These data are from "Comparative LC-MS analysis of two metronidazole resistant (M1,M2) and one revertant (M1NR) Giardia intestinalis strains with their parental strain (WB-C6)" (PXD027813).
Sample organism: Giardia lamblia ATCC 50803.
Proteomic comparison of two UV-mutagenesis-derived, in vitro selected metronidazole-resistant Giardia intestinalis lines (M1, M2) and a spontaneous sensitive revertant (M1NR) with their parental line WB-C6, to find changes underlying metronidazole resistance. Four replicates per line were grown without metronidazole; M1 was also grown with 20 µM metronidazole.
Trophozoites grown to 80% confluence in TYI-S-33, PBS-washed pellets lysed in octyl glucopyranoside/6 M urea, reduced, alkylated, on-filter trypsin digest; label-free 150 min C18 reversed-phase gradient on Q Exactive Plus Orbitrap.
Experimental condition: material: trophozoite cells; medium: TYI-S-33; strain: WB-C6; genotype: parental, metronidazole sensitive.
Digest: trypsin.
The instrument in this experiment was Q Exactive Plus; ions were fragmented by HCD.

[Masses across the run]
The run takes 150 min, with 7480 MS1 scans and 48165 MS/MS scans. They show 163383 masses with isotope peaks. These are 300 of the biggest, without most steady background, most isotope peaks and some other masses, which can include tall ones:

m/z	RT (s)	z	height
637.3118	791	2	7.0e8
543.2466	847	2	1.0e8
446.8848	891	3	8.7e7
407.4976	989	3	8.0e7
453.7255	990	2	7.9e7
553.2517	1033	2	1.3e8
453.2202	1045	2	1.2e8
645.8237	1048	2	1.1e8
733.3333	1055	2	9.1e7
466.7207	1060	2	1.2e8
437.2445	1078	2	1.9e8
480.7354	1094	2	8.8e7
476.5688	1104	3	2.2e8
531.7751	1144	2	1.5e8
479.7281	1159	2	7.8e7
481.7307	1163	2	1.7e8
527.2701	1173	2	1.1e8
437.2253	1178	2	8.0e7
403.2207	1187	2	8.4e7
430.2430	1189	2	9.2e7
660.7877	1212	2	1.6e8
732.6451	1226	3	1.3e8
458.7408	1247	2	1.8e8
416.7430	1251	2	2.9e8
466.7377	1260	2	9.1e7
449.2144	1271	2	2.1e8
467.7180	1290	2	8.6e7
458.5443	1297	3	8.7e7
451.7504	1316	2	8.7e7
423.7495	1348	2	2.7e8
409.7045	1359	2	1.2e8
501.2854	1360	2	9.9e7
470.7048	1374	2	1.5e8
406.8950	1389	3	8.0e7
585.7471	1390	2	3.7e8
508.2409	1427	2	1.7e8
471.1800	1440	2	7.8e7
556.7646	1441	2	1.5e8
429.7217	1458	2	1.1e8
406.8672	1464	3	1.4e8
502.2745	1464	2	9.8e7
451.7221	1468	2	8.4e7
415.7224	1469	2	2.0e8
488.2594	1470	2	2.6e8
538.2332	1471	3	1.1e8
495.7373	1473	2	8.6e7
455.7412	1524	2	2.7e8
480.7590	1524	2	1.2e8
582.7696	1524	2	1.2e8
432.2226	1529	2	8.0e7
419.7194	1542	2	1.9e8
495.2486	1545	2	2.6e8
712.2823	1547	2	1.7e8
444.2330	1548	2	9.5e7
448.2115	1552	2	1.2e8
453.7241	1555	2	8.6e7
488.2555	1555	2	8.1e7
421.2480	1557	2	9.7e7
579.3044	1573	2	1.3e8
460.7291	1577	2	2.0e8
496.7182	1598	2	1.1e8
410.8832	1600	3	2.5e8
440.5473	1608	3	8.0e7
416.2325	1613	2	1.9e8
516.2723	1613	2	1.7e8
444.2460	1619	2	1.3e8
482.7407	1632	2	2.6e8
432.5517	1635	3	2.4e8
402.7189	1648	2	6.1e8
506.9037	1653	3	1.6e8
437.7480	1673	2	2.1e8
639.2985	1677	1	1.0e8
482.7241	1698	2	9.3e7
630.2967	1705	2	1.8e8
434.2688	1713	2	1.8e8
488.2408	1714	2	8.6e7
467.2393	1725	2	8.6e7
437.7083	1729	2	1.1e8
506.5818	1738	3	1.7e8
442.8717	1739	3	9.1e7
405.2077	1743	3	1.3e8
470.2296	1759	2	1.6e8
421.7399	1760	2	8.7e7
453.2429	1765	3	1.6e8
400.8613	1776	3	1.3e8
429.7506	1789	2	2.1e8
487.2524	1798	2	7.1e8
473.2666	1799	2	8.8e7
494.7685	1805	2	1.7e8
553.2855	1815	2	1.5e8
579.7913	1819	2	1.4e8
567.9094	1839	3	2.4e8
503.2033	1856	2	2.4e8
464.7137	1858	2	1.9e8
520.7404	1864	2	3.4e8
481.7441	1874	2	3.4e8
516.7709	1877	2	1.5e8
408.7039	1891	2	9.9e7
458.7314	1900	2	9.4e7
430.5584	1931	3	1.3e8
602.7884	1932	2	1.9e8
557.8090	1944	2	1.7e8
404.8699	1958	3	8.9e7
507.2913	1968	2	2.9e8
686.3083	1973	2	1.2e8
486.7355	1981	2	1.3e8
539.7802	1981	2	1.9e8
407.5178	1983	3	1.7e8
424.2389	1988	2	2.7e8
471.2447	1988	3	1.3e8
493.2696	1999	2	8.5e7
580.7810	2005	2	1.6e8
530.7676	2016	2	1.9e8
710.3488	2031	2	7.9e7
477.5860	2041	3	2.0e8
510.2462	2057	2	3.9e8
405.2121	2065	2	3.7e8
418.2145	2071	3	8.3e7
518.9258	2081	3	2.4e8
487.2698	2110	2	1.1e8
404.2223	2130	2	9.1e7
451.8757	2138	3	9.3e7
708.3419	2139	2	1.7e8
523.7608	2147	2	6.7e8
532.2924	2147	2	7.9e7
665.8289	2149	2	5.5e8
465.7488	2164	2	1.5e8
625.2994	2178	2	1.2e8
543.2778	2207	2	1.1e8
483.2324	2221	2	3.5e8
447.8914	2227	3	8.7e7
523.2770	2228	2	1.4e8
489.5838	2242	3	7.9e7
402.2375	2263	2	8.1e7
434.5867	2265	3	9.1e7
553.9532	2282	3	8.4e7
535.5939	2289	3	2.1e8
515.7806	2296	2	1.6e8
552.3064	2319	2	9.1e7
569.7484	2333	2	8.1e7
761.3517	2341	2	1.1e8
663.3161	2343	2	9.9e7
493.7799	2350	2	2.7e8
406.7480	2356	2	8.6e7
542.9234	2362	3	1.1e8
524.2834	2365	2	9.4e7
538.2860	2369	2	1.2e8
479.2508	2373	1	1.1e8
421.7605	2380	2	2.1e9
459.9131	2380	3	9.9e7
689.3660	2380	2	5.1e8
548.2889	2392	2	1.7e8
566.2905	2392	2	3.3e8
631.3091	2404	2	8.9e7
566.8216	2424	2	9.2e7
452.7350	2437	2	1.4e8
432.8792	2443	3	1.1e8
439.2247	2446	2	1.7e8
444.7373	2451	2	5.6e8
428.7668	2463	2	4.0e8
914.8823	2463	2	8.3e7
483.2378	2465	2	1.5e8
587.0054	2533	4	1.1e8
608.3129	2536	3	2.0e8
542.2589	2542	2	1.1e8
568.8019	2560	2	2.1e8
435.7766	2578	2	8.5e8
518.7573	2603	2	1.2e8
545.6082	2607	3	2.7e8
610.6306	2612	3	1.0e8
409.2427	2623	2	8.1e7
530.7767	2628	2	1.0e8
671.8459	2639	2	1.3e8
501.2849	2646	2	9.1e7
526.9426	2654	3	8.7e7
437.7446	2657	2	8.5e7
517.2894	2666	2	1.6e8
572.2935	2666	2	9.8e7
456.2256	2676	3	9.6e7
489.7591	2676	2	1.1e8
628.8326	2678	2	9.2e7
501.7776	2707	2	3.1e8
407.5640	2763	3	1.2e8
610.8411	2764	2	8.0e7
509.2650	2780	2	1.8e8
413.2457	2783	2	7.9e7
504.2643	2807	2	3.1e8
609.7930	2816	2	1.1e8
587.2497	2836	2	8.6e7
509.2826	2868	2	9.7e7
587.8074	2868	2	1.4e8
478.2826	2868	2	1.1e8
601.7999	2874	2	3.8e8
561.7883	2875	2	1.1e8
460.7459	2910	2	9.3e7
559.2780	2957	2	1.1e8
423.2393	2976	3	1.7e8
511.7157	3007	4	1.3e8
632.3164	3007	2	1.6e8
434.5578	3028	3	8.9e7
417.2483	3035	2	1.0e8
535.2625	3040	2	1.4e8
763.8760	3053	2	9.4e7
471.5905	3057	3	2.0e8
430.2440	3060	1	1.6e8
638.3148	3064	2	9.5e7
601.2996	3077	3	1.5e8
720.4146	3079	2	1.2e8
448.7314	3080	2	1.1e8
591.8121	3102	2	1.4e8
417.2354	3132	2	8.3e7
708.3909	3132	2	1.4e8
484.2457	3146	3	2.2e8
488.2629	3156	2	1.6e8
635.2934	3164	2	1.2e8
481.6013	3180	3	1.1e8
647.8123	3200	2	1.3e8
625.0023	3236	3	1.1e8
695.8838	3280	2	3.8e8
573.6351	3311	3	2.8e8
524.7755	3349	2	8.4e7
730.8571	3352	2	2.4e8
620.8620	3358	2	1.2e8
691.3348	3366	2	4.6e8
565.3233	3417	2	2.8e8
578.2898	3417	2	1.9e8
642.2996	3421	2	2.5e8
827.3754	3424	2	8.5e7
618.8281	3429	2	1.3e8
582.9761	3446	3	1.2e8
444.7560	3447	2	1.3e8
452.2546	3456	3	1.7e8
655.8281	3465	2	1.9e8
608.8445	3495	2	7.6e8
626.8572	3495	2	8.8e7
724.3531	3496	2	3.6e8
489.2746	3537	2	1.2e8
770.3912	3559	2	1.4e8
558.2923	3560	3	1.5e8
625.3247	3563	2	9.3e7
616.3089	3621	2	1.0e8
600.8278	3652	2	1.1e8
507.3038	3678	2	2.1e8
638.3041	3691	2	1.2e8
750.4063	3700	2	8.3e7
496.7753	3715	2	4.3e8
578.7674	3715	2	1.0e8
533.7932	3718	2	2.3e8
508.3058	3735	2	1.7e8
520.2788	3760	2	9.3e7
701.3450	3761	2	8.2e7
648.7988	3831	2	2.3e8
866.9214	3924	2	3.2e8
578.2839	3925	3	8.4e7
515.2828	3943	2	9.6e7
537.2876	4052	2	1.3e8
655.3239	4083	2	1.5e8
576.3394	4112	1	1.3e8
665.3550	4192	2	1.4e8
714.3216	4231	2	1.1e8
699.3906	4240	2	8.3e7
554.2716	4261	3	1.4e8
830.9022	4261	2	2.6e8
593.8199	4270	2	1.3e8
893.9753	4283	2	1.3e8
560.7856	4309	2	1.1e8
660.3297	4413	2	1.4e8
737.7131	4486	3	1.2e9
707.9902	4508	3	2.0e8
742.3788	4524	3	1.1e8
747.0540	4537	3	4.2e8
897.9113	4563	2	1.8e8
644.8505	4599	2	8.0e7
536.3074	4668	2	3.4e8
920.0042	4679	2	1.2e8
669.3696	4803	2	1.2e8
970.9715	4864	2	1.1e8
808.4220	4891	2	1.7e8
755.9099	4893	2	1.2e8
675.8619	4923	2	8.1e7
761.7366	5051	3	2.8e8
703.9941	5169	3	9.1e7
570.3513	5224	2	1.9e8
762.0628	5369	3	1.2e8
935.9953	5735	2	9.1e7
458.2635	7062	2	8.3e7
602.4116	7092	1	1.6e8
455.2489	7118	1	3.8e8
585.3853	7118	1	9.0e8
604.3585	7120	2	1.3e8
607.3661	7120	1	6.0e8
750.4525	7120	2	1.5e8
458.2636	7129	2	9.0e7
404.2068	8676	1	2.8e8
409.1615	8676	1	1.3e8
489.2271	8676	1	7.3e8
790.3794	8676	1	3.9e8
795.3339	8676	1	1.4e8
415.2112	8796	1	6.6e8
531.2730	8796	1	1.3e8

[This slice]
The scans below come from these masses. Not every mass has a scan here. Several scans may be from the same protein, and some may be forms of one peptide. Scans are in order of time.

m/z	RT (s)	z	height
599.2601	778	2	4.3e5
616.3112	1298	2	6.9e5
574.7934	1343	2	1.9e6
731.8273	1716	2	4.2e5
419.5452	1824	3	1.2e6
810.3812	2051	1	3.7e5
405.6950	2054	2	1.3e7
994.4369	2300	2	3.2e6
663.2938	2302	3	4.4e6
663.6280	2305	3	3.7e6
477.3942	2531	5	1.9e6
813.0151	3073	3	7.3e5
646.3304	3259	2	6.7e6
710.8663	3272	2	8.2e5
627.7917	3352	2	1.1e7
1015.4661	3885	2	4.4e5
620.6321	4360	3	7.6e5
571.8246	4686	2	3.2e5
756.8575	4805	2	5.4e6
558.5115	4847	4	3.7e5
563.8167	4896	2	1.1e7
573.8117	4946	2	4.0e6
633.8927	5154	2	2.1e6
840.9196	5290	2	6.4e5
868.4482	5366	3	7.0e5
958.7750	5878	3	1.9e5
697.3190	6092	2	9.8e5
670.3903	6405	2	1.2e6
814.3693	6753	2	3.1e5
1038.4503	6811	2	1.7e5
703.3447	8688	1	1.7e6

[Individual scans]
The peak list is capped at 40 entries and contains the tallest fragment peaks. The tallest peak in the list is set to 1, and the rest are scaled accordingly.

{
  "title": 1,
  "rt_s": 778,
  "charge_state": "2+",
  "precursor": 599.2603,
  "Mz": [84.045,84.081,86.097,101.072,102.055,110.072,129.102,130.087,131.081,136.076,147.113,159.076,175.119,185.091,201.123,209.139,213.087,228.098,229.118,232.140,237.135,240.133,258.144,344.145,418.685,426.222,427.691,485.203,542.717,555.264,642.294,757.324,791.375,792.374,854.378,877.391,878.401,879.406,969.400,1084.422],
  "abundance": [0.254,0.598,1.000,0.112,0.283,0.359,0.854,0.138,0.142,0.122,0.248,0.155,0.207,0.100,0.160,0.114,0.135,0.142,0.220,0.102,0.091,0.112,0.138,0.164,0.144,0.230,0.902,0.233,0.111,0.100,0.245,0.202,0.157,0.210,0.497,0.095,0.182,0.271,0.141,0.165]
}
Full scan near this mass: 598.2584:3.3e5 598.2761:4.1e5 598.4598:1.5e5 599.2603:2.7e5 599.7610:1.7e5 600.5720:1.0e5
Fragment ions:
- 84.045: E-H2O immonium
- 86.097: L/I immonium
- 102.055: E immonium
- 110.072: H immonium
- 175.119: y1
- 185.091: internal-DP-CO
- 201.123: a2
- 213.087: internal-DP
- 229.118: b2
- 232.140: y2
- 344.145: b3
- 418.685: y8-H2O²⁺
- 426.222: y4
- 427.691: y8²⁺
- 485.203: y9²⁺
- 542.717: y10²⁺
- 555.264: y5
- 642.294: y6
- 757.324: y7
- 854.378: y8
- 969.400: y9
- 1084.422: y10
Match: IDDPDSEGHGR [99%]
From: Glycylpeptide N-tetradecanoyltransferase (GL50803_005772, A8B394)

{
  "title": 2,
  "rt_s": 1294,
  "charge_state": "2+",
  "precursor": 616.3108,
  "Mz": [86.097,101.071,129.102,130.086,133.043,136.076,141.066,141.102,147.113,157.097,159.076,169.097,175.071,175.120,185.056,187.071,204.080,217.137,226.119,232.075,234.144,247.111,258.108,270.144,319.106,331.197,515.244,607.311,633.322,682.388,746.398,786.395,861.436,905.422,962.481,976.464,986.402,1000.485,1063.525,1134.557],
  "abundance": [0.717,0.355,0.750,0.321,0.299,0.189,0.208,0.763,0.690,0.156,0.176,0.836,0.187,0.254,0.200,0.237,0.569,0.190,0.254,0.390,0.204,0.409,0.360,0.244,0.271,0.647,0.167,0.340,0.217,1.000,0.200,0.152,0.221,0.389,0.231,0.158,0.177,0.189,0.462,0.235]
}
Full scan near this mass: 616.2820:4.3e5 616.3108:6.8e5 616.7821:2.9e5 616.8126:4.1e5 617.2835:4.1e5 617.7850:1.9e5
Fragment ions:
- 86.097: L/I immonium
- 101.071: Q immonium
- 129.102: y1-H2O
- 130.086: y1-NH3
- 141.102: a2
- 147.113: y1
- 169.097: b2
- 175.071: internal-SS
- 226.119: internal-QP
- 234.144: y2
- 270.144: b3
- 331.197: y3
- 607.311: precursor-H2O²⁺
- 633.322: y6
- 746.398: y7
- 861.436: y8
- 962.481: y9
- 1063.525: y10
- 1134.557: y11
Match: PATTDLSSQPSK [99%]
From: Uncharacterized protein (GL50803_0012225, A0A644F6T8)

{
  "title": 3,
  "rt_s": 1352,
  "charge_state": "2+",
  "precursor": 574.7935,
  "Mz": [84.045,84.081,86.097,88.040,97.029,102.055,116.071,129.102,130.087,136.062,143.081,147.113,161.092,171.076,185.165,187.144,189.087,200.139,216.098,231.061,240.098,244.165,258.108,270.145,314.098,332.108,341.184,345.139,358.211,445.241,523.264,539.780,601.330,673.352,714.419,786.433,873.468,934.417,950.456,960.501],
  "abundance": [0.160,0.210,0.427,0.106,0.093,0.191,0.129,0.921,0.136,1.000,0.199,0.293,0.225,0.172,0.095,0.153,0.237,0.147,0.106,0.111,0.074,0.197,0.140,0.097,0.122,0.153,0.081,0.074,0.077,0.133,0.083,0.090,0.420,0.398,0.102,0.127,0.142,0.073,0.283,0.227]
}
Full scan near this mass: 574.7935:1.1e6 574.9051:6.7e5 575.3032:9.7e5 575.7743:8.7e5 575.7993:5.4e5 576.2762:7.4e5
Fragment ions:
- 84.045: E-H2O immonium
- 84.081: K-NH3 immonium
- 86.097: L/I immonium
- 102.055: E immonium
- 129.102: y1-H2O
- 130.087: y1-NH3
- 147.113: y1
- 161.092: a2
- 171.076: b2-H2O
- 189.087: b2
- 244.165: y2
- 258.108: b3-H2O
- 341.184: y3-NH3
- 345.139: b4-H2O
- 358.211: y3
- 445.241: y4
- 673.352: y6
- 786.433: y7
- 873.468: y8
- 960.501: y9
Match: STSSLVESNPK [99%]
From: Uncharacterized protein (GL50803_0012225, A0A644F6T8)

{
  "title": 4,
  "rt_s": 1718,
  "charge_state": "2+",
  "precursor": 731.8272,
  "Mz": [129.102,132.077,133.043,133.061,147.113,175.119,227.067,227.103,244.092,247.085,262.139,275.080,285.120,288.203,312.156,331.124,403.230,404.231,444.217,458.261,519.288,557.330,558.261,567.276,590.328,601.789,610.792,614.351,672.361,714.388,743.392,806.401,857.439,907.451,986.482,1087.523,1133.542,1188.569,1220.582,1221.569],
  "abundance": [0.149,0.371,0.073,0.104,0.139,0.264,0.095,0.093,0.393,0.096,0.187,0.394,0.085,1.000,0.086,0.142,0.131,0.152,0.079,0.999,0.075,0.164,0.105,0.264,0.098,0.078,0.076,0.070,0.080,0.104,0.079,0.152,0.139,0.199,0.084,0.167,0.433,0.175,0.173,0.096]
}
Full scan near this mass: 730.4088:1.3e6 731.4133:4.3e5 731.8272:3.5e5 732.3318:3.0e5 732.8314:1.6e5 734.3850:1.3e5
Fragment ions:
- 129.102: y1-H2O
- 133.043: C(cam) immonium
- 147.113: y1
- 247.085: a2
- 262.139: y2
- 275.080: b2
- 312.156: internal-DVP
- 458.261: y4
- 557.330: y5
- 672.361: y6
- 743.392: y7
- 857.439: y8
- 986.482: y9
- 1087.523: y10
- 1188.569: y11
Match: NC(cam)TTENADVPVDK [99%]
From: Uncharacterized protein (GL50803_0012225, A0A644F6T8)

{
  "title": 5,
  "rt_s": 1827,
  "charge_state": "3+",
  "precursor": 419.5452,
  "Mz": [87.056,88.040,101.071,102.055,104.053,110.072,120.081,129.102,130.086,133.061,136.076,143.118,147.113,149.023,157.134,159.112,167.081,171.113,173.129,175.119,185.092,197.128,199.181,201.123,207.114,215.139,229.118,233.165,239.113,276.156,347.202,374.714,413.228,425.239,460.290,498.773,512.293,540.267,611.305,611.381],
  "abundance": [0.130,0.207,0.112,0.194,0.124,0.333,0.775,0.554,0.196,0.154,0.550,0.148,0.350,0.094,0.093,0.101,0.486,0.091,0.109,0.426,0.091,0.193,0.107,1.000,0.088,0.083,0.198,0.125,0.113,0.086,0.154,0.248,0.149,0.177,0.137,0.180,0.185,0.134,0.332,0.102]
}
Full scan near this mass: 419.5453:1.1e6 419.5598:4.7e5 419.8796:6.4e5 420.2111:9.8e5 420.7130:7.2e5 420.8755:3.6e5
Fragment ions:
- 102.055: a1
- 104.053: M immonium
- 110.072: H immonium
- 120.081: F immonium
- 175.119: y1
- 207.114: y3²⁺
- 374.714: y6²⁺
- 413.228: y3
- 425.239: y7²⁺
- 498.773: y8²⁺
- 512.293: y4
Match: EMFTHVVTHR [99%]
From: Glycylpeptide N-tetradecanoyltransferase (GL50803_005772, A8B394)

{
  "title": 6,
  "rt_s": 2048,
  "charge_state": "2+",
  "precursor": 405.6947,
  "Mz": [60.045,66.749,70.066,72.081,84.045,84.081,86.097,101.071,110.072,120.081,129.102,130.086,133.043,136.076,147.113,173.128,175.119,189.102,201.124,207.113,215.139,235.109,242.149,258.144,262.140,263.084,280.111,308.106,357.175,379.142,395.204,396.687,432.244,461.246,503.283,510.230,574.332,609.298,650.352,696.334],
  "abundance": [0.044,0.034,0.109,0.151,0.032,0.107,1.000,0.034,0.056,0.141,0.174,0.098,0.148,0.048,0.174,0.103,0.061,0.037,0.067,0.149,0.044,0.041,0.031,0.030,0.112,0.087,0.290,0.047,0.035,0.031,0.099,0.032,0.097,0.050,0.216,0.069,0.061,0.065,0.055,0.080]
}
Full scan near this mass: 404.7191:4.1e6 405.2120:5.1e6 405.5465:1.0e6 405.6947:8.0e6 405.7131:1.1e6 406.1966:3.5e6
Fragment ions:
- 84.081: K-NH3 immonium
- 86.097: L/I immonium
- 120.081: F immonium
- 129.102: y1-H2O
- 130.086: y1-NH3
- 133.043: a1
- 147.113: y1
- 242.149: internal-AGL
- 262.140: y2
- 280.111: a2
- 308.106: b2
- 357.175: internal-AGLD
- 379.142: b3
- 396.687: precursor-H2O²⁺
- 432.244: y4
- 503.283: y5
- 650.352: y6
Match: C(cam)FAGLDK [99%]
From: Cathepsin B (GL50803_0016779, A8BVM3)
Probably mixed in: LSVDYGR [z=2] - y1 175.119, b2 201.124, y3 395.204, y4 510.230, y5 609.298, y6 696.334

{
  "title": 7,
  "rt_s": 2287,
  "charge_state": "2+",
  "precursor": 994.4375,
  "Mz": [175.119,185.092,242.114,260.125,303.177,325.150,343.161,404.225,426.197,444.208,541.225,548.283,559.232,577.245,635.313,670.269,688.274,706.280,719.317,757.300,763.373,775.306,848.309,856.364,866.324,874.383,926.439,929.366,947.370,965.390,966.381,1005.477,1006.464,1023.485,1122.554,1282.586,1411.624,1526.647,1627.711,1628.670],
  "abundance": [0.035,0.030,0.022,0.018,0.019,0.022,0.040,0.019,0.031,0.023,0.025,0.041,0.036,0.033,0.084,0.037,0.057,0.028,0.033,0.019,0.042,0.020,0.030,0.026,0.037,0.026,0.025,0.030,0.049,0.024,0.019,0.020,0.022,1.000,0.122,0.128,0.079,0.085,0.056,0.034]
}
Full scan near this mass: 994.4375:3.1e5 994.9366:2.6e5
Fragment ions:
- 175.119: y1
- 242.114: b3-H2O
- 260.125: b3
- 303.177: y3
- 343.161: b4-H2O
- 404.225: y4
- 444.208: b5-H2O
- 548.283: y6
- 559.232: b6-H2O
- 577.245: b6
- 635.313: y7
- 688.274: b7-H2O
- 706.280: b7
- 763.373: y8
- 848.309: b8-H2O
- 856.364: y16-NH3²⁺
- 866.324: b8
- 926.439: y9
- 947.370: b9-H2O
- 965.390: b9
- 1005.477: y10-H2O
- 1006.464: y10-NH3
- 1023.485: y10
- 1122.554: y11
- 1282.586: y12
- 1411.624: y13
- 1526.647: y14
- 1627.711: y15
Match: TGTTTDEC(cam)VPYQSGSTGAR [99%]
From: Cathepsin B (GL50803_0016779, A8BVM3)

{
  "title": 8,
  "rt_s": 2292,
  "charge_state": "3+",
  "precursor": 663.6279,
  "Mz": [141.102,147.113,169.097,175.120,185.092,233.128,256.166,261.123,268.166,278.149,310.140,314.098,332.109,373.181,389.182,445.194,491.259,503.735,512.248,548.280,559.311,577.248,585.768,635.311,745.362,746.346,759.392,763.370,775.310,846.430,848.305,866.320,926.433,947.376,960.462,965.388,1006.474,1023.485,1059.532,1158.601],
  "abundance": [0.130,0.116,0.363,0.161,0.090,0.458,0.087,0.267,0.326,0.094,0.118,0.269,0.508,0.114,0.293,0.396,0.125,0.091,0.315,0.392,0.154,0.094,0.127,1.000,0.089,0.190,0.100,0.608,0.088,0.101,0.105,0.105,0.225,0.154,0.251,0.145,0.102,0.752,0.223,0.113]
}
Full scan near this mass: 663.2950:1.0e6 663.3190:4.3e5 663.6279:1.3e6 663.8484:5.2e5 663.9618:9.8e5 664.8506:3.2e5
Fragment ions:
- 175.120: y1
- 233.128: internal-PY-CO
- 261.123: internal-PY
- 373.181: y8-H2O²⁺
- 389.182: internal-PYQ
- 491.259: y5
- 503.735: y10-NH3²⁺
- 512.248: y10²⁺
- 548.280: y6
- 577.248: b6
- 635.311: y7
- 745.362: y8-H2O
- 746.346: y8-NH3
- 763.370: y8
- 848.305: b8-H2O
- 866.320: b8
- 926.433: y9
- 947.376: b9-H2O
- 965.388: b9
- 1023.485: y10
Match: TGTTTDEC(cam)VPYQSGSTGAR as its M+1 isotope [99%]
From: Cathepsin B (GL50803_0016779, A8BVM3)

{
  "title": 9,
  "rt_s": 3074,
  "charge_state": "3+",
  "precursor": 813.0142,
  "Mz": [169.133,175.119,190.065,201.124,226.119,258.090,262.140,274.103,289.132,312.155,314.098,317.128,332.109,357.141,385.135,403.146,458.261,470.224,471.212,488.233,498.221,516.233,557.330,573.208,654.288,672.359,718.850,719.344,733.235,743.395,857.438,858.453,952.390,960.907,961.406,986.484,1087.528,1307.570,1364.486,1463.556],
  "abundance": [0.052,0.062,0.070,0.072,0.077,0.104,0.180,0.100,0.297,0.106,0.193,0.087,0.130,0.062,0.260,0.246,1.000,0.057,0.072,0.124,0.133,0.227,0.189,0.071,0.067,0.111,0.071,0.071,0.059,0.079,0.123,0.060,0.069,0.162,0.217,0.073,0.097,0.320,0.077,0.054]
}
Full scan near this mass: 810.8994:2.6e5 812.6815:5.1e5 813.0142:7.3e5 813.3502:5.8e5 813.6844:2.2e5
Fragment ions:
- 258.090: internal-PC(cam)
- 262.140: y2
- 274.103: internal-SDA
- 312.155: internal-DVP
- 314.098: b3-H2O
- 332.109: b3
- 385.135: b4-H2O
- 403.146: b4
- 458.261: y4
- 488.233: a5
- 498.221: b5-H2O
- 516.233: b5
- 557.330: y5
- 573.208: internal-PC(cam)SNN
- 672.359: y6
- 743.395: y7
- 857.438: y8
- 952.390: y17-NH3²⁺
- 960.907: y17²⁺
- 961.406: y17²⁺ M+1
- 986.484: y9
- 1087.528: y10
Match: ESDALPC(cam)SNNC(cam)TTENADVPVDK as its M+1 isotope [98%]
From: Uncharacterized protein (GL50803_0012225, A0A644F6T8)

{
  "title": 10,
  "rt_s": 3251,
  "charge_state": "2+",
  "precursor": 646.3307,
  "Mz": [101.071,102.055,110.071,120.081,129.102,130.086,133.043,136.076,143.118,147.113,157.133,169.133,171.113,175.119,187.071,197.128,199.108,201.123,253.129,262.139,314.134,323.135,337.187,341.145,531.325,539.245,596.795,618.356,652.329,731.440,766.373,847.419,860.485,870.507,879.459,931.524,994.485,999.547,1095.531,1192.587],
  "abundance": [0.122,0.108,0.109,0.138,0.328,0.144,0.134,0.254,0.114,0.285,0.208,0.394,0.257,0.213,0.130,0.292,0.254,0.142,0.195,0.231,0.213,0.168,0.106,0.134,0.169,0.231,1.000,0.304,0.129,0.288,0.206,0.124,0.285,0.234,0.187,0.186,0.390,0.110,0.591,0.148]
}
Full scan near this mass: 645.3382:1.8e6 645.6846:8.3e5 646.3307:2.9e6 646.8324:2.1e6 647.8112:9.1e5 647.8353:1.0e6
Fragment ions:
- 129.102: y1-H2O
- 130.086: y1-NH3
- 136.076: Y immonium
- 147.113: y1
- 169.133: a2
- 171.113: internal-PT-CO
- 197.128: b2
- 199.108: internal-PT
- 262.139: y2
- 314.134: internal-PTD
- 539.245: y4
- 596.795: y10²⁺
- 652.329: y5
- 766.373: y6
- 879.459: y7
- 994.485: y8
- 1095.531: y9
- 1192.587: y10
Match: VPTDLNINYDK [99%]
From: Uncharacterized protein (GL50803_008560, A8B9L4)

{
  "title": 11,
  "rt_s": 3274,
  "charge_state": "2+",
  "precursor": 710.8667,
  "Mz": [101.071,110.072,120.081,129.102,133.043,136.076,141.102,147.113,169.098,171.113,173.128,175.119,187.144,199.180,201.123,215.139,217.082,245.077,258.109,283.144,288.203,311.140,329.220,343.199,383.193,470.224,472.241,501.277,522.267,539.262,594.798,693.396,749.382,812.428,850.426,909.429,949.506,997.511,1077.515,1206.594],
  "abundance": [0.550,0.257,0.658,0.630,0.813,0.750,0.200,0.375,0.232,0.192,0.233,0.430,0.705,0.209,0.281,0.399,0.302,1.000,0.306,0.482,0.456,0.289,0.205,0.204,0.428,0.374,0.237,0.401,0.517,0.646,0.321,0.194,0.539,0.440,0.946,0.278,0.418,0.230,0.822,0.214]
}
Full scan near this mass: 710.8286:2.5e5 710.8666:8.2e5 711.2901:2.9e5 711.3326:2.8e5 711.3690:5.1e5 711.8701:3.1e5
Fragment ions:
- 101.071: Q immonium
- 175.119: y1
- 187.144: a2
- 215.139: b2
- 288.203: y2
- 343.199: b3
- 472.241: b4
- 594.798: y11-H2O²⁺
- 749.382: y7
- 850.426: y8
- 1206.594: y11
Match: TLQEVTSTASDLR [99%]
From: Uncharacterized protein (GL50803_0013437, E2RU26)

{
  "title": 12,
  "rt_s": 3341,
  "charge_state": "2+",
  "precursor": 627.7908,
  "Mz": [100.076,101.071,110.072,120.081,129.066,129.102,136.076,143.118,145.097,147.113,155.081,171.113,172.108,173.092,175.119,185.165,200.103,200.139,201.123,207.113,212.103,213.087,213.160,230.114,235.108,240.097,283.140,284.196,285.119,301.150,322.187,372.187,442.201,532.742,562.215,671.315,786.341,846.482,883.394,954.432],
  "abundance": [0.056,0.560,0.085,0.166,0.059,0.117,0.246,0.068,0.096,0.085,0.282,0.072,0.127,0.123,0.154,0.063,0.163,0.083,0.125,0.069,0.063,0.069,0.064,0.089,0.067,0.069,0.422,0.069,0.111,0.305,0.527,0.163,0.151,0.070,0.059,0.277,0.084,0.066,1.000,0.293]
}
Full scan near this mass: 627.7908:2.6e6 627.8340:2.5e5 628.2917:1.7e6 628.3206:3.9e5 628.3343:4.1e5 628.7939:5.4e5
Fragment ions:
- 101.071: Q immonium
- 120.081: F immonium
- 145.097: a2
- 155.081: b2-H2O
- 172.108: internal-QA-CO
- 173.092: b2
- 175.119: y1
- 200.103: internal-QA
- 207.113: internal-SF-CO
- 212.103: internal-TQ-H2O
- 213.087: internal-PD
- 230.114: internal-TQ
- 235.108: internal-SF
- 283.140: b3-H2O
- 301.150: b3
- 322.187: y2
- 372.187: b4
- 442.201: y7²⁺
- 532.742: y9-H2O²⁺
- 562.215: internal-PDSFD
- 671.315: y5
- 786.341: y6
- 883.394: y7
- 954.432: y8
Match: ATQAPDSFDFR [99%]
From: Cathepsin B (GL50803_0016779, A8BVM3)

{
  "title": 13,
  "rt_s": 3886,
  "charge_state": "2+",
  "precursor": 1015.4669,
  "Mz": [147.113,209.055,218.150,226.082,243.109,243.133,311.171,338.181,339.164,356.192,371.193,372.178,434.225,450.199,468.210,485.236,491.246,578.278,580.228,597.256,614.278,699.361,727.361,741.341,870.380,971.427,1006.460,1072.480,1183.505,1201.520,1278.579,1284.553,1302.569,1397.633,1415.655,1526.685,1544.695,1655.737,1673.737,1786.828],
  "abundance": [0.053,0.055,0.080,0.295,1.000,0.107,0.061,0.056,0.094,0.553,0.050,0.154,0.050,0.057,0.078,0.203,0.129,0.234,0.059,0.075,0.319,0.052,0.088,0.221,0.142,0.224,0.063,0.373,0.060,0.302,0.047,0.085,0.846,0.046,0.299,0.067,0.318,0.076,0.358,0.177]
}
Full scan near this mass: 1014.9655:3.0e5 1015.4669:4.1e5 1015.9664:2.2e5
Fragment ions:
- 147.113: y1
- 218.150: y2
- 226.082: b2-NH3
- 243.109: b2
- 243.133: internal-LE
- 338.181: b3-H2O
- 339.164: b3-NH3
- 356.192: b3
- 371.193: internal-QLE
- 372.178: internal-LEE
- 434.225: y4
- 468.210: b4-NH3
- 485.236: b4
- 491.246: y5
- 578.278: y6
- 597.256: b5-NH3
- 614.278: b5
- 727.361: b6
- 741.341: y7
- 870.380: y8
- 971.427: y9
- 1006.460: precursor-NH3²⁺
- 1072.480: y10
- 1183.505: y11-H2O
- 1201.520: y11
- 1284.553: y12-H2O
- 1302.569: y12
- 1397.633: y13-H2O
- 1415.655: y13
- 1526.685: y14-H2O
- 1544.695: y14
- 1655.737: y15-H2O
- 1673.737: y15
- 1786.828: y16
Match: NQLEEITETTEYSGSEAK as its M+1 isotope [99%]
From: Uncharacterized protein (GL50803_0013437, E2RU26)

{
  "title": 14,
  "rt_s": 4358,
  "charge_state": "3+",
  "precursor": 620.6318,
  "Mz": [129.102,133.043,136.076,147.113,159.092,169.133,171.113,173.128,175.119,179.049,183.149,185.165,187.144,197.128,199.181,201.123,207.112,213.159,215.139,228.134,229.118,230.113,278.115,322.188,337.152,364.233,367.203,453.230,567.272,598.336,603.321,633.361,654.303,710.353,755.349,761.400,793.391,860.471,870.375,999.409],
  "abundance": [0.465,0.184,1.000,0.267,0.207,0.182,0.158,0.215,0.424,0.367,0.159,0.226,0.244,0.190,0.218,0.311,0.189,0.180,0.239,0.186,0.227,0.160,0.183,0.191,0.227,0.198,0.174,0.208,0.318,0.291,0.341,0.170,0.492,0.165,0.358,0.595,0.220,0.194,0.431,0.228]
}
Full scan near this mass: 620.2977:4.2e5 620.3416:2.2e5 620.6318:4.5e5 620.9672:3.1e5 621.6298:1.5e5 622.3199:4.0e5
Fragment ions:
- 136.076: Y immonium
- 175.119: y1
- 199.181: a2
- 201.123: internal-VE-CO
- 229.118: internal-VE
- 322.188: y2
- 364.233: b3
- 453.230: y3
- 567.272: y4
- 598.336: b5
- 654.303: y5
- 755.349: y6
- 761.400: b6
- 860.471: b7
- 870.375: y7
- 999.409: y8
Match: LLHAYYVEDTSNMFR as its M+1 isotope [99%]
From: Glycylpeptide N-tetradecanoyltransferase (GL50803_005772, A8B394)

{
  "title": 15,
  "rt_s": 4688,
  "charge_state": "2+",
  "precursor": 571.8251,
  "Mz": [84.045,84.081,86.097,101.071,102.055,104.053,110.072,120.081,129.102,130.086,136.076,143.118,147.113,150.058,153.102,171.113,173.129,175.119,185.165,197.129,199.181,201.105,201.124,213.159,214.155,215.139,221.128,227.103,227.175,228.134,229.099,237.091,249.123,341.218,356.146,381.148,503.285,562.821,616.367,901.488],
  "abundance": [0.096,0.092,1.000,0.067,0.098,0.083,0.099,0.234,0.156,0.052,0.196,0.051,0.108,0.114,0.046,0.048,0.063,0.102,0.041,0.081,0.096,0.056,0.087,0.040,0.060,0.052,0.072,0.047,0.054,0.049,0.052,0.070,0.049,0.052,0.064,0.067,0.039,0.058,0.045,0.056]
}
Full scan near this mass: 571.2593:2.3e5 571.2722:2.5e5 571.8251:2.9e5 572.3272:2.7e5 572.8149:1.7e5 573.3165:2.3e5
Fragment ions:
- 84.045: E-H2O immonium
- 84.081: K-NH3 immonium
- 86.097: L/I immonium
- 101.071: a1
- 102.055: E immonium
- 129.102: y1-H2O
- 130.086: y1-NH3
- 147.113: y1
- 214.155: a2
- 503.285: y4
- 562.821: precursor-H2O²⁺
- 616.367: y5
- 901.488: y8
Match: QLGDLLENIK [90%]
From: Beta-phosphoglucomutase (GL50803_0014038, A8B258)

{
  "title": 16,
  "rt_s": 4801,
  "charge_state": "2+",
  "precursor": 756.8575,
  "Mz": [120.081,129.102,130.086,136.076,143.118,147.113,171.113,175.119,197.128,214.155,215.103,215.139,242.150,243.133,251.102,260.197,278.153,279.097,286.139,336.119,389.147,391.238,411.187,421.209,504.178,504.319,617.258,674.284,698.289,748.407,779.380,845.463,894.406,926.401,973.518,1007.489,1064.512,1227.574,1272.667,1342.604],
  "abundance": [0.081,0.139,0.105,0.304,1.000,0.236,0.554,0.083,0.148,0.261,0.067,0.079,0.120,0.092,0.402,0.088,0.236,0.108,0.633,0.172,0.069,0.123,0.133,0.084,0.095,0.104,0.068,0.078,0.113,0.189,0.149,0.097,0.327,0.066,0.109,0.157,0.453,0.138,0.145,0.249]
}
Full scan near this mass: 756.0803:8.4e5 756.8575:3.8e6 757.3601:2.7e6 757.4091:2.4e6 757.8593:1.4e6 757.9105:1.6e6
Fragment ions:
- 129.102: y1-H2O
- 130.086: y1-NH3
- 136.076: Y immonium
- 143.118: a2
- 147.113: y1
- 171.113: b2
- 215.103: internal-VD
- 251.102: internal-DY-CO
- 278.153: y2
- 279.097: internal-DY
- 286.139: b3
- 336.119: internal-DYG
- 389.147: internal-LDC(cam)
- 391.238: y3
- 504.178: internal-LDC(cam)D
- 504.319: y4
- 779.380: y6
- 894.406: y7
- 1007.489: y8
- 1064.512: y9
- 1227.574: y10
- 1342.604: y11
Match: AVDYGLDC(cam)DLIMK [99%]
From: Cathepsin B (GL50803_0016779, A8BVM3)

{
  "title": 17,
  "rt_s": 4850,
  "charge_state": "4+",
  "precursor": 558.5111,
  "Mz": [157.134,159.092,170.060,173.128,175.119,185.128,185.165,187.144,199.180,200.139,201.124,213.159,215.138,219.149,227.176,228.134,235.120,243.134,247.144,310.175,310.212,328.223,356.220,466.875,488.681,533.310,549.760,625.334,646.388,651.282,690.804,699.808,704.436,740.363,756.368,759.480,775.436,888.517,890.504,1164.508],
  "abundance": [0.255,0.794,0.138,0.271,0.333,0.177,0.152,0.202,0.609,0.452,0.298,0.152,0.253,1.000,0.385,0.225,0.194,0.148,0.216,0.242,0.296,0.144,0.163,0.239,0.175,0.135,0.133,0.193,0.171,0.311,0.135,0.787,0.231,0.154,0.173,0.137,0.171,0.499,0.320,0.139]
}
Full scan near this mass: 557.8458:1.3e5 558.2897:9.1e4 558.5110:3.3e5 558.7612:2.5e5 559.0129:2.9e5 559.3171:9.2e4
Fragment ions:
- 159.092: W immonium
- 219.149: a2
- 247.144: b2
- 310.175: y2
- 466.875: y12³⁺
- 651.282: y11²⁺
- 690.804: y12-H2O²⁺
- 699.808: y12²⁺
- 740.363: y6
- 1164.508: y10
Match: FVWTAIDPHDDGHMADLYK [90%]
From: Glycylpeptide N-tetradecanoyltransferase (GL50803_005772, A8B394)

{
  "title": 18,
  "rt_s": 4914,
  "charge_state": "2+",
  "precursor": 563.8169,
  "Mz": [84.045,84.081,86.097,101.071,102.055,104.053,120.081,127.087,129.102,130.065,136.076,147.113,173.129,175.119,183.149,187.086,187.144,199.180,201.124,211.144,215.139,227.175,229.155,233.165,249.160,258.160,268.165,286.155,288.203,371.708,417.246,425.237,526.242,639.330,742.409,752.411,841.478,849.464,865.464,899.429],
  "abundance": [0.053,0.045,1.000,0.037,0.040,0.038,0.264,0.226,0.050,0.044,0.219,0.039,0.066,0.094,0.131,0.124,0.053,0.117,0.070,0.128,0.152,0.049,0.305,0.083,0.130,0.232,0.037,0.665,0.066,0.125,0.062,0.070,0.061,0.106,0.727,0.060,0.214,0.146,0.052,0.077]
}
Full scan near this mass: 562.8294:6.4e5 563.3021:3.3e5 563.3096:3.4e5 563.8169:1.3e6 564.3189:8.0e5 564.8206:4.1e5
Fragment ions:
- 84.045: E-H2O immonium
- 86.097: L/I immonium
- 102.055: E immonium
- 175.119: y1
- 183.149: internal-PL-CO
- 211.144: internal-PL
- 258.160: a2
- 286.155: b2
- 288.203: y2
- 371.708: y6²⁺
- 417.246: y3
- 425.237: internal-VPLD
- 742.409: y6
- 841.478: y7
Match: VWVPLDEIR [99%]
From: Uncharacterized protein (GL50803_008560, A8B9L4)

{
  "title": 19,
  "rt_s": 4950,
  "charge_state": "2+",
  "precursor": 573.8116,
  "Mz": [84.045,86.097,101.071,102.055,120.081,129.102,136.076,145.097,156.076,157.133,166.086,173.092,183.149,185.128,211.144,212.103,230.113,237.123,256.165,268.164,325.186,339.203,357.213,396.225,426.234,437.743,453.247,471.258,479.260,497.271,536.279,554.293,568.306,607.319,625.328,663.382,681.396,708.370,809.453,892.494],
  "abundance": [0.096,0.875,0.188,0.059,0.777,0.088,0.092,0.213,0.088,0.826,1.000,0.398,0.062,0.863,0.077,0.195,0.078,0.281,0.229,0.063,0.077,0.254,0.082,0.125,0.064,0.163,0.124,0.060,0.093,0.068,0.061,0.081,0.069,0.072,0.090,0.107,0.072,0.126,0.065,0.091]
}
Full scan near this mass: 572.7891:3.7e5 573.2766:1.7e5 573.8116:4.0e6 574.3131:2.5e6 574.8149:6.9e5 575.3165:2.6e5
Fragment ions:
- 84.045: Q-NH3 immonium
- 86.097: L/I immonium
- 101.071: Q immonium
- 120.081: F immonium
- 145.097: internal-AT-CO
- 157.133: a2
- 166.086: y1
- 173.092: internal-AT
- 183.149: internal-PL-CO
- 185.128: b2
- 211.144: internal-PL
- 212.103: internal-GGP
- 230.113: internal-QT
- 237.123: y2
- 256.165: b3
- 268.164: internal-GPL
- 325.186: internal-GGPL
- 339.203: b4-H2O
- 357.213: b4
- 396.225: b5-H2O
- 453.247: b6-H2O
- 471.258: b6
- 568.306: b7
- 663.382: b8-H2O
- 681.396: b8
- 809.453: b9
- 892.494: b10-H2O
Match: ALATGGPLQTAF [99%]
From: Cathepsin B (GL50803_0016779, A8BVM3)

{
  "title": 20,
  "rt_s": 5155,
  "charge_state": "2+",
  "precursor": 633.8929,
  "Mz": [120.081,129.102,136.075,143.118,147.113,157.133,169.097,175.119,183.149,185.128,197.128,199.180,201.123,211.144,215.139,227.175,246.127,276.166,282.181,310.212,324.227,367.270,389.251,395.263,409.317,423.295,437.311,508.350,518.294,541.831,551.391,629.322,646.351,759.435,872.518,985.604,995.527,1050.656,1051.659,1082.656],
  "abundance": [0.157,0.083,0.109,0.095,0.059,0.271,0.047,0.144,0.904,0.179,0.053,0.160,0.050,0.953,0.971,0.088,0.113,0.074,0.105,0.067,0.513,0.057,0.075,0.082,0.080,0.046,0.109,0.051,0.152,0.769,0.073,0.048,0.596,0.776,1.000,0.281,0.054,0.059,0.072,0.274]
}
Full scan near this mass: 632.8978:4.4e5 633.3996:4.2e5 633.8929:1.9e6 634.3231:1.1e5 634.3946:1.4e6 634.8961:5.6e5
Fragment ions:
- 157.133: a2
- 169.097: internal-AP
- 175.119: y1
- 183.149: internal-PL-CO
- 185.128: b2
- 197.128: internal-IT-H2O
- 199.180: internal-LL-CO
- 211.144: internal-PL
- 215.139: internal-IT
- 227.175: internal-LL
- 276.166: y2
- 282.181: b3
- 324.227: internal-PLL
- 367.270: a4
- 389.251: y3
- 395.263: b4
- 437.311: internal-PLLI
- 508.350: b5
- 518.294: y4
- 541.831: y9²⁺
- 629.322: y5-NH3
- 646.351: y5
- 759.435: y6
- 872.518: y7
- 985.604: y8
- 1082.656: y9
Match: LAPLLIQEITR [99%]
From: Glycylpeptide N-tetradecanoyltransferase (GL50803_005772, A8B394)

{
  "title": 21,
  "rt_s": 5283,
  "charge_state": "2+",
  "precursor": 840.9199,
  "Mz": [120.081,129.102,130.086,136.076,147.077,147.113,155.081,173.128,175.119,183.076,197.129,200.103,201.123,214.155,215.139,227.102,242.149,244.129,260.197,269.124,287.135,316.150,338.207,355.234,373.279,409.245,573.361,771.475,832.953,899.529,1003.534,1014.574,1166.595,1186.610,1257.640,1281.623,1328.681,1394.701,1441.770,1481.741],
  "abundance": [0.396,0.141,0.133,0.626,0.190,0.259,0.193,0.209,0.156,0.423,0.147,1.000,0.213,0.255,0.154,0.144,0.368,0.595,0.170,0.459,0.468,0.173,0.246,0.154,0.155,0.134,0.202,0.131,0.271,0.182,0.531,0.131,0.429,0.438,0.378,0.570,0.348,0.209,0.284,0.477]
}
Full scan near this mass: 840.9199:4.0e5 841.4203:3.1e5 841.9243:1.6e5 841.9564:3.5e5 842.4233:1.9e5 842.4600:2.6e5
Fragment ions:
- 129.102: y1-H2O
- 130.086: y1-NH3
- 136.076: Y immonium
- 147.113: y1
- 173.128: internal-SL-CO
- 183.076: b2-NH3
- 200.103: b2
- 201.123: internal-SL
- 260.197: y2
- 269.124: b3-H2O
- 287.135: b3
- 316.150: internal-SLD
- 373.279: y3
- 573.361: y5
- 1003.534: y9
- 1166.595: y10
- 1281.623: y11
- 1394.701: y12
- 1481.741: y13
Match: AQSLDYSEDVAELIK [99%]
From: Heat shock 70kD protein binding protein (GL50803_009594, A8BDQ6)

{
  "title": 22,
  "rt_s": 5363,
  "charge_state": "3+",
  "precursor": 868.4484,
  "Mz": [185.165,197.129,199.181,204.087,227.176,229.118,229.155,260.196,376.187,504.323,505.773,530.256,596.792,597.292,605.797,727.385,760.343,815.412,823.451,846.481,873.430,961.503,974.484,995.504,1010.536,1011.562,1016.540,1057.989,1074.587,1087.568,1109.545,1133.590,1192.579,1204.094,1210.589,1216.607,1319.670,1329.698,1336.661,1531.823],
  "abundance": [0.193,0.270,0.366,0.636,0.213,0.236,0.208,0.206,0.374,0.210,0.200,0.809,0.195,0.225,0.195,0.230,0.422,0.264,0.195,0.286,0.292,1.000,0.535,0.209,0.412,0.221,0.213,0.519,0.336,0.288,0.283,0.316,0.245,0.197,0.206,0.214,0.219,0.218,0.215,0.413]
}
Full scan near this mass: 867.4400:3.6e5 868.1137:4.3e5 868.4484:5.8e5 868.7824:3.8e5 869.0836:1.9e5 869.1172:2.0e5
Fragment ions:
- 197.129: b2
- 530.256: y5
- 760.343: y7
- 873.430: y8
- 974.484: y9
- 1087.568: y10
- 1216.607: y11
- 1329.698: y12
Match: VPTDLNINYDKLEITLTEPDNGK as its M+1 isotope [85%]
From: Uncharacterized protein (GL50803_008560, A8B9L4)

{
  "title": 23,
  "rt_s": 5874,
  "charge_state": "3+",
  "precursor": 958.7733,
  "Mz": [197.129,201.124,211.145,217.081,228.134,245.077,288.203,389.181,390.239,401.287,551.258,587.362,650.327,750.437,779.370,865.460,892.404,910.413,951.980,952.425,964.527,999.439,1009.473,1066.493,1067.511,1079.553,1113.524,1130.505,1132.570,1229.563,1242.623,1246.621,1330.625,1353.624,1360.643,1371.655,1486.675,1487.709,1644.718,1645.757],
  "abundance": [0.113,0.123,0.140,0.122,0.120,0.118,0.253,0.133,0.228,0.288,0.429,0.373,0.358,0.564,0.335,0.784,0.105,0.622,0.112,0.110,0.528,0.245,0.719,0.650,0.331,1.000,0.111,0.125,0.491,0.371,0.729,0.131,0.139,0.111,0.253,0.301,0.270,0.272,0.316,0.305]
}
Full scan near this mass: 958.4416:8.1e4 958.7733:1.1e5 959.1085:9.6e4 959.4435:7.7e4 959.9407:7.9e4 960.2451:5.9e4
Fragment ions:
- 201.124: a2
- 217.081: internal-TD
- 245.077: internal-DE
- 288.203: y2
- 401.287: y3
- 551.258: b6
- 587.362: y4
- 650.327: b7
- 750.437: y5
- 779.370: b8
- 865.460: y6
- 892.404: b9-H2O
- 910.413: b9
- 952.425: precursor-H2O³⁺
- 964.527: y7
- 1009.473: b10
- 1066.493: b11
- 1079.553: y8
- 1229.563: b12
- 1242.623: y9
- 1353.624: y10-H2O
- 1371.655: y10
- 1486.675: y11
Match: VEGGHAVEMVGYGTDEYDVDYWIIR as its M+1 isotope [99%]
From: Cathepsin B (GL50803_0016779, A8BVM3)

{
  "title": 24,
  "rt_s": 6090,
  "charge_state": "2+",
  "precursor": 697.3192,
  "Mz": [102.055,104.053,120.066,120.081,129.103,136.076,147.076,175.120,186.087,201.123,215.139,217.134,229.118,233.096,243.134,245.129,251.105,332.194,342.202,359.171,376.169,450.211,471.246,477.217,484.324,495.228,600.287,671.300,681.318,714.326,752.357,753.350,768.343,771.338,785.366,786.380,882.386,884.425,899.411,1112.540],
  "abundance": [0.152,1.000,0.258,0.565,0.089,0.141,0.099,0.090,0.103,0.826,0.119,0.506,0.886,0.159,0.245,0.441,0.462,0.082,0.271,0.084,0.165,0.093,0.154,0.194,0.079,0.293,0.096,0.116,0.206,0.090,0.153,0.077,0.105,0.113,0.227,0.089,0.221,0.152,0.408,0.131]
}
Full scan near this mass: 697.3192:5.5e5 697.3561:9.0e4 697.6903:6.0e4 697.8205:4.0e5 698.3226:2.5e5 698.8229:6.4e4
Fragment ions:
- 102.055: y1-H2O
- 104.053: M immonium
- 120.066: y1
- 120.081: F immonium
- 186.087: internal-NA
- 201.123: a2
- 215.139: internal-LE-CO
- 217.134: internal-PF-CO
- 229.118: b2
- 233.096: y2-H2O
- 243.134: internal-LE
- 245.129: internal-PF
- 251.105: y2
- 342.202: b3
- 359.171: internal-NPF
- 376.169: internal-PFM
- 471.246: b4
- 477.217: y4-H2O
- 495.228: y4
- 600.287: b5
- 714.326: b6
- 768.343: b7-NH3
- 785.366: b7
- 882.386: b8-NH3
- 899.411: b8
Match: DLLEENANPFMT [99%]
From: Uncharacterized protein (GL50803_008560, A8B9L4)

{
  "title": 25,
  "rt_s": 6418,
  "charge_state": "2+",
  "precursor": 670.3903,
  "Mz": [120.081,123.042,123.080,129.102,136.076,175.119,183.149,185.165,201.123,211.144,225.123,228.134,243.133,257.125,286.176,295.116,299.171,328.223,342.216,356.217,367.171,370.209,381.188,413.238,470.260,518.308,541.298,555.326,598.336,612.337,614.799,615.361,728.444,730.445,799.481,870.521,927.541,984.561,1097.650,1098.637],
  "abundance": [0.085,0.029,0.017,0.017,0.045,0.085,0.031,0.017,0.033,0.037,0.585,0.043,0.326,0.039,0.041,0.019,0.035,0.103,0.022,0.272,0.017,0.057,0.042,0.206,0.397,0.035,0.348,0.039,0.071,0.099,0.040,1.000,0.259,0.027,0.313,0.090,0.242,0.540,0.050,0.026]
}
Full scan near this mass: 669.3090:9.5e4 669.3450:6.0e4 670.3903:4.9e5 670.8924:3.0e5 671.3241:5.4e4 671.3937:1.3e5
Fragment ions:
- 120.081: F immonium
- 175.119: y1
- 183.149: internal-LP-CO
- 211.144: internal-LP
- 225.123: b2-H2O
- 228.134: internal-LGG
- 243.133: b2
- 257.125: internal-GGAA
- 299.171: internal-LGGA
- 328.223: a3
- 356.217: b3
- 413.238: b4
- 470.260: b5
- 518.308: y4
- 541.298: b6
- 598.336: y5-NH3
- 612.337: b7
- 615.361: y5
- 728.444: y6
- 799.481: y7
- 870.521: y8
- 927.541: y9
- 984.561: y10
- 1097.650: y11
Match: (ac)-TVLGGAALPPFVR [99%]
From: Uncharacterized protein (GL50803_008560, A8B9L4)

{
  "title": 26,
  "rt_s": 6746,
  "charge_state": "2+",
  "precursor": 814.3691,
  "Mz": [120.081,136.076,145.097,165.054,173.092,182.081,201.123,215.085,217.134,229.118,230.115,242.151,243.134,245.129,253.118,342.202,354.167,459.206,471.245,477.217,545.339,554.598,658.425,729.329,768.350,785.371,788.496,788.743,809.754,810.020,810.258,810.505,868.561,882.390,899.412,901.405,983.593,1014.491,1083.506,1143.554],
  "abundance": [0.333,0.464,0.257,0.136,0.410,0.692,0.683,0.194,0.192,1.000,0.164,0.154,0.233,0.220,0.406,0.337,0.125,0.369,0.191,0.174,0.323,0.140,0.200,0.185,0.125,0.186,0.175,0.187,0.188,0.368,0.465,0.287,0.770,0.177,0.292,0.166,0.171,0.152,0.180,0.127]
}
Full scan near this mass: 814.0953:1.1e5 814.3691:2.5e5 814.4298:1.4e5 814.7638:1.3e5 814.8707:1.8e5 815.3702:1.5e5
Relative to scan 24, this peptide measures about 234.10 Da heavier. Shared peaks include scan 24's b2, b3, b4, b7 and b8. Shifted by that mass: that scan's y1 to 354.167 (y3 here), y4 to 729.329 (y6 here).
Fragment ions:
- 120.081: F immonium
- 136.076: Y immonium
- 145.097: internal-TA-CO
- 173.092: internal-TA
- 182.081: y1
- 201.123: a2
- 217.134: internal-PF-CO
- 229.118: b2
- 243.134: internal-LE
- 245.129: internal-PF
- 253.118: y2
- 342.202: b3
- 354.167: y3
- 471.245: b4
- 477.217: internal-PFMT
- 729.329: y6
- 785.371: b7
- 882.390: b8-NH3
- 899.412: b8
Match: DLLEENANPFMTAY [99%]
From: Uncharacterized protein (GL50803_008560, A8B9L4)

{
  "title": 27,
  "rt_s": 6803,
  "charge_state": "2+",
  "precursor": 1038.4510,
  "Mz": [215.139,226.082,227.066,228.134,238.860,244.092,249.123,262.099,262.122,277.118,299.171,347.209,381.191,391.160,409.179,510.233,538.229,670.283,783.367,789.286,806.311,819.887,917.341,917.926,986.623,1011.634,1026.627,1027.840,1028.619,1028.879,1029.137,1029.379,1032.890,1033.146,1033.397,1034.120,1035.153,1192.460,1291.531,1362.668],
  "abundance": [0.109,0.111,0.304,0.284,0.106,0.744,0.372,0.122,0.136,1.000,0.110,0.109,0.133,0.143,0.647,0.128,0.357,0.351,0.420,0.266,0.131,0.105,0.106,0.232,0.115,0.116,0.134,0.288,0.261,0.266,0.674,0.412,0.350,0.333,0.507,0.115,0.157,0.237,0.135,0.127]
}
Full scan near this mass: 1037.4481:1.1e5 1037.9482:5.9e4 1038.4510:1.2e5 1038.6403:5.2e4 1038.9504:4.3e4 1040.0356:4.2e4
Fragment ions:
- 228.134: internal-IGG
- 244.092: y2-H2O
- 262.099: y2
- 391.160: y3-H2O
- 538.229: y4-H2O
- 670.283: y6
- 783.367: y7
- 789.286: b7-NH3
- 806.311: b7
- 917.341: b8-H2O
- 1192.460: b10
- 1291.531: b11
Match: MTNEC(cam)GIEEQVIGGFFEN as its M+2 isotope [90%]
From: Cathepsin B (GL50803_0016779, A8BVM3)

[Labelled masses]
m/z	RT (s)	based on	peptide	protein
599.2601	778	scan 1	IDDPDSEGHGR	Glycylpeptide N-tetradecanoyltransferase (A8B394)
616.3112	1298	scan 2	PATTDLSSQPSK	Uncharacterized protein (A0A644F6T8)
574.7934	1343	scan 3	STSSLVESNPK	Uncharacterized protein (A0A644F6T8)
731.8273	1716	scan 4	NC(cam)TTENADVPVDK	Uncharacterized protein (A0A644F6T8)
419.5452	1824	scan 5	EMFTHVVTHR	Glycylpeptide N-tetradecanoyltransferase (A8B394)
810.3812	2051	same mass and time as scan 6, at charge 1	C(cam)FAGLDK	Cathepsin B (A8BVM3)
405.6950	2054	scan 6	C(cam)FAGLDK	Cathepsin B (A8BVM3)
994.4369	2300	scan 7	TGTTTDEC(cam)VPYQSGSTGAR	Cathepsin B (A8BVM3)
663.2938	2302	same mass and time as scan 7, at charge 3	TGTTTDEC(cam)VPYQSGSTGAR	Cathepsin B (A8BVM3)
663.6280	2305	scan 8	TGTTTDEC(cam)VPYQSGSTGAR as its M+1 isotope	Cathepsin B (A8BVM3)
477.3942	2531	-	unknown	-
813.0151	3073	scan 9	ESDALPC(cam)SNNC(cam)TTENADVPVDK as its M+1 isotope	Uncharacterized protein (A0A644F6T8)
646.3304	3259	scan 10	VPTDLNINYDK	Uncharacterized protein (A8B9L4)
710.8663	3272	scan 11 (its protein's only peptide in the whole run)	TLQEVTSTASDLR	Uncharacterized protein (E2RU26) (rests on one peptide)
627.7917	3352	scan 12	ATQAPDSFDFR	Cathepsin B (A8BVM3)
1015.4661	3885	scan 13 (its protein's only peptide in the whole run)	NQLEEITETTEYSGSEAK as its M+1 isotope	Uncharacterized protein (E2RU26) (rests on one peptide)
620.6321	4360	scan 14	LLHAYYVEDTSNMFR as its M+1 isotope	Glycylpeptide N-tetradecanoyltransferase (A8B394)
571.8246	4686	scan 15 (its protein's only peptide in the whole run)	QLGDLLENIK	Beta-phosphoglucomutase (A8B258) (rests on one peptide)
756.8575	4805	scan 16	AVDYGLDC(cam)DLIMK	Cathepsin B (A8BVM3)
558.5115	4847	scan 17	FVWTAIDPHDDGHMADLYK	Glycylpeptide N-tetradecanoyltransferase (A8B394)
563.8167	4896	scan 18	VWVPLDEIR	Uncharacterized protein (A8B9L4)
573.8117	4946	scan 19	ALATGGPLQTAF	Cathepsin B (A8BVM3)
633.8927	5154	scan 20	LAPLLIQEITR	Glycylpeptide N-tetradecanoyltransferase (A8B394)
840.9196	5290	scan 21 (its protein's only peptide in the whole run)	AQSLDYSEDVAELIK	Heat shock 70kD protein binding protein (A8BDQ6) (rests on one peptide)
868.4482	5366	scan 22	VPTDLNINYDKLEITLTEPDNGK as its M+1 isotope	Uncharacterized protein (A8B9L4)
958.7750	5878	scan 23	VEGGHAVEMVGYGTDEYDVDYWIIR as its M+1 isotope	Cathepsin B (A8BVM3)
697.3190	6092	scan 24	DLLEENANPFMT	Uncharacterized protein (A8B9L4)
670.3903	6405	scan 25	(ac)-TVLGGAALPPFVR	Uncharacterized protein (A8B9L4)
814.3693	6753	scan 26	DLLEENANPFMTAY	Uncharacterized protein (A8B9L4)
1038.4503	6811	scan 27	MTNEC(cam)GIEEQVIGGFFEN as its M+2 isotope	Cathepsin B (A8BVM3)
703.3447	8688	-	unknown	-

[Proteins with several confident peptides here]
- Scans 1, 5, 14, 17 and 20: 5 peptides of Glycylpeptide N-tetradecanoyltransferase (GL50803_005772, A8B394). These scans cover residues 48-81, 108-118, 162-172 and 275-284 of its 409 residues.
- Scans 2, 3, 4 and 9: 4 peptides of Uncharacterized protein (GL50803_0012225, A0A644F6T8). These scans cover residues 196-217, 248-258 and 364-375 of its 405 residues.
- Scans 6, 7, 8, 12, 16, 19, 23 and 27: 7 peptides of Cathepsin B (GL50803_0016779, A8BVM3). These scans cover residues 71-81, 114-120, 155-173, 194-218, 239-263 and 281-298 of its 298 residues.
- Scans 10, 18, 22, 24, 25 and 26: 6 peptides of Uncharacterized protein (GL50803_008560, A8B9L4). These scans cover residues 2-14, 52-74, 112-120 and 138-151 of its 151 residues.
- Scans 11 and 13: 2 peptides of Uncharacterized protein (GL50803_0013437, E2RU26). These scans cover residues 70-82 and 153-170 of its 316 residues.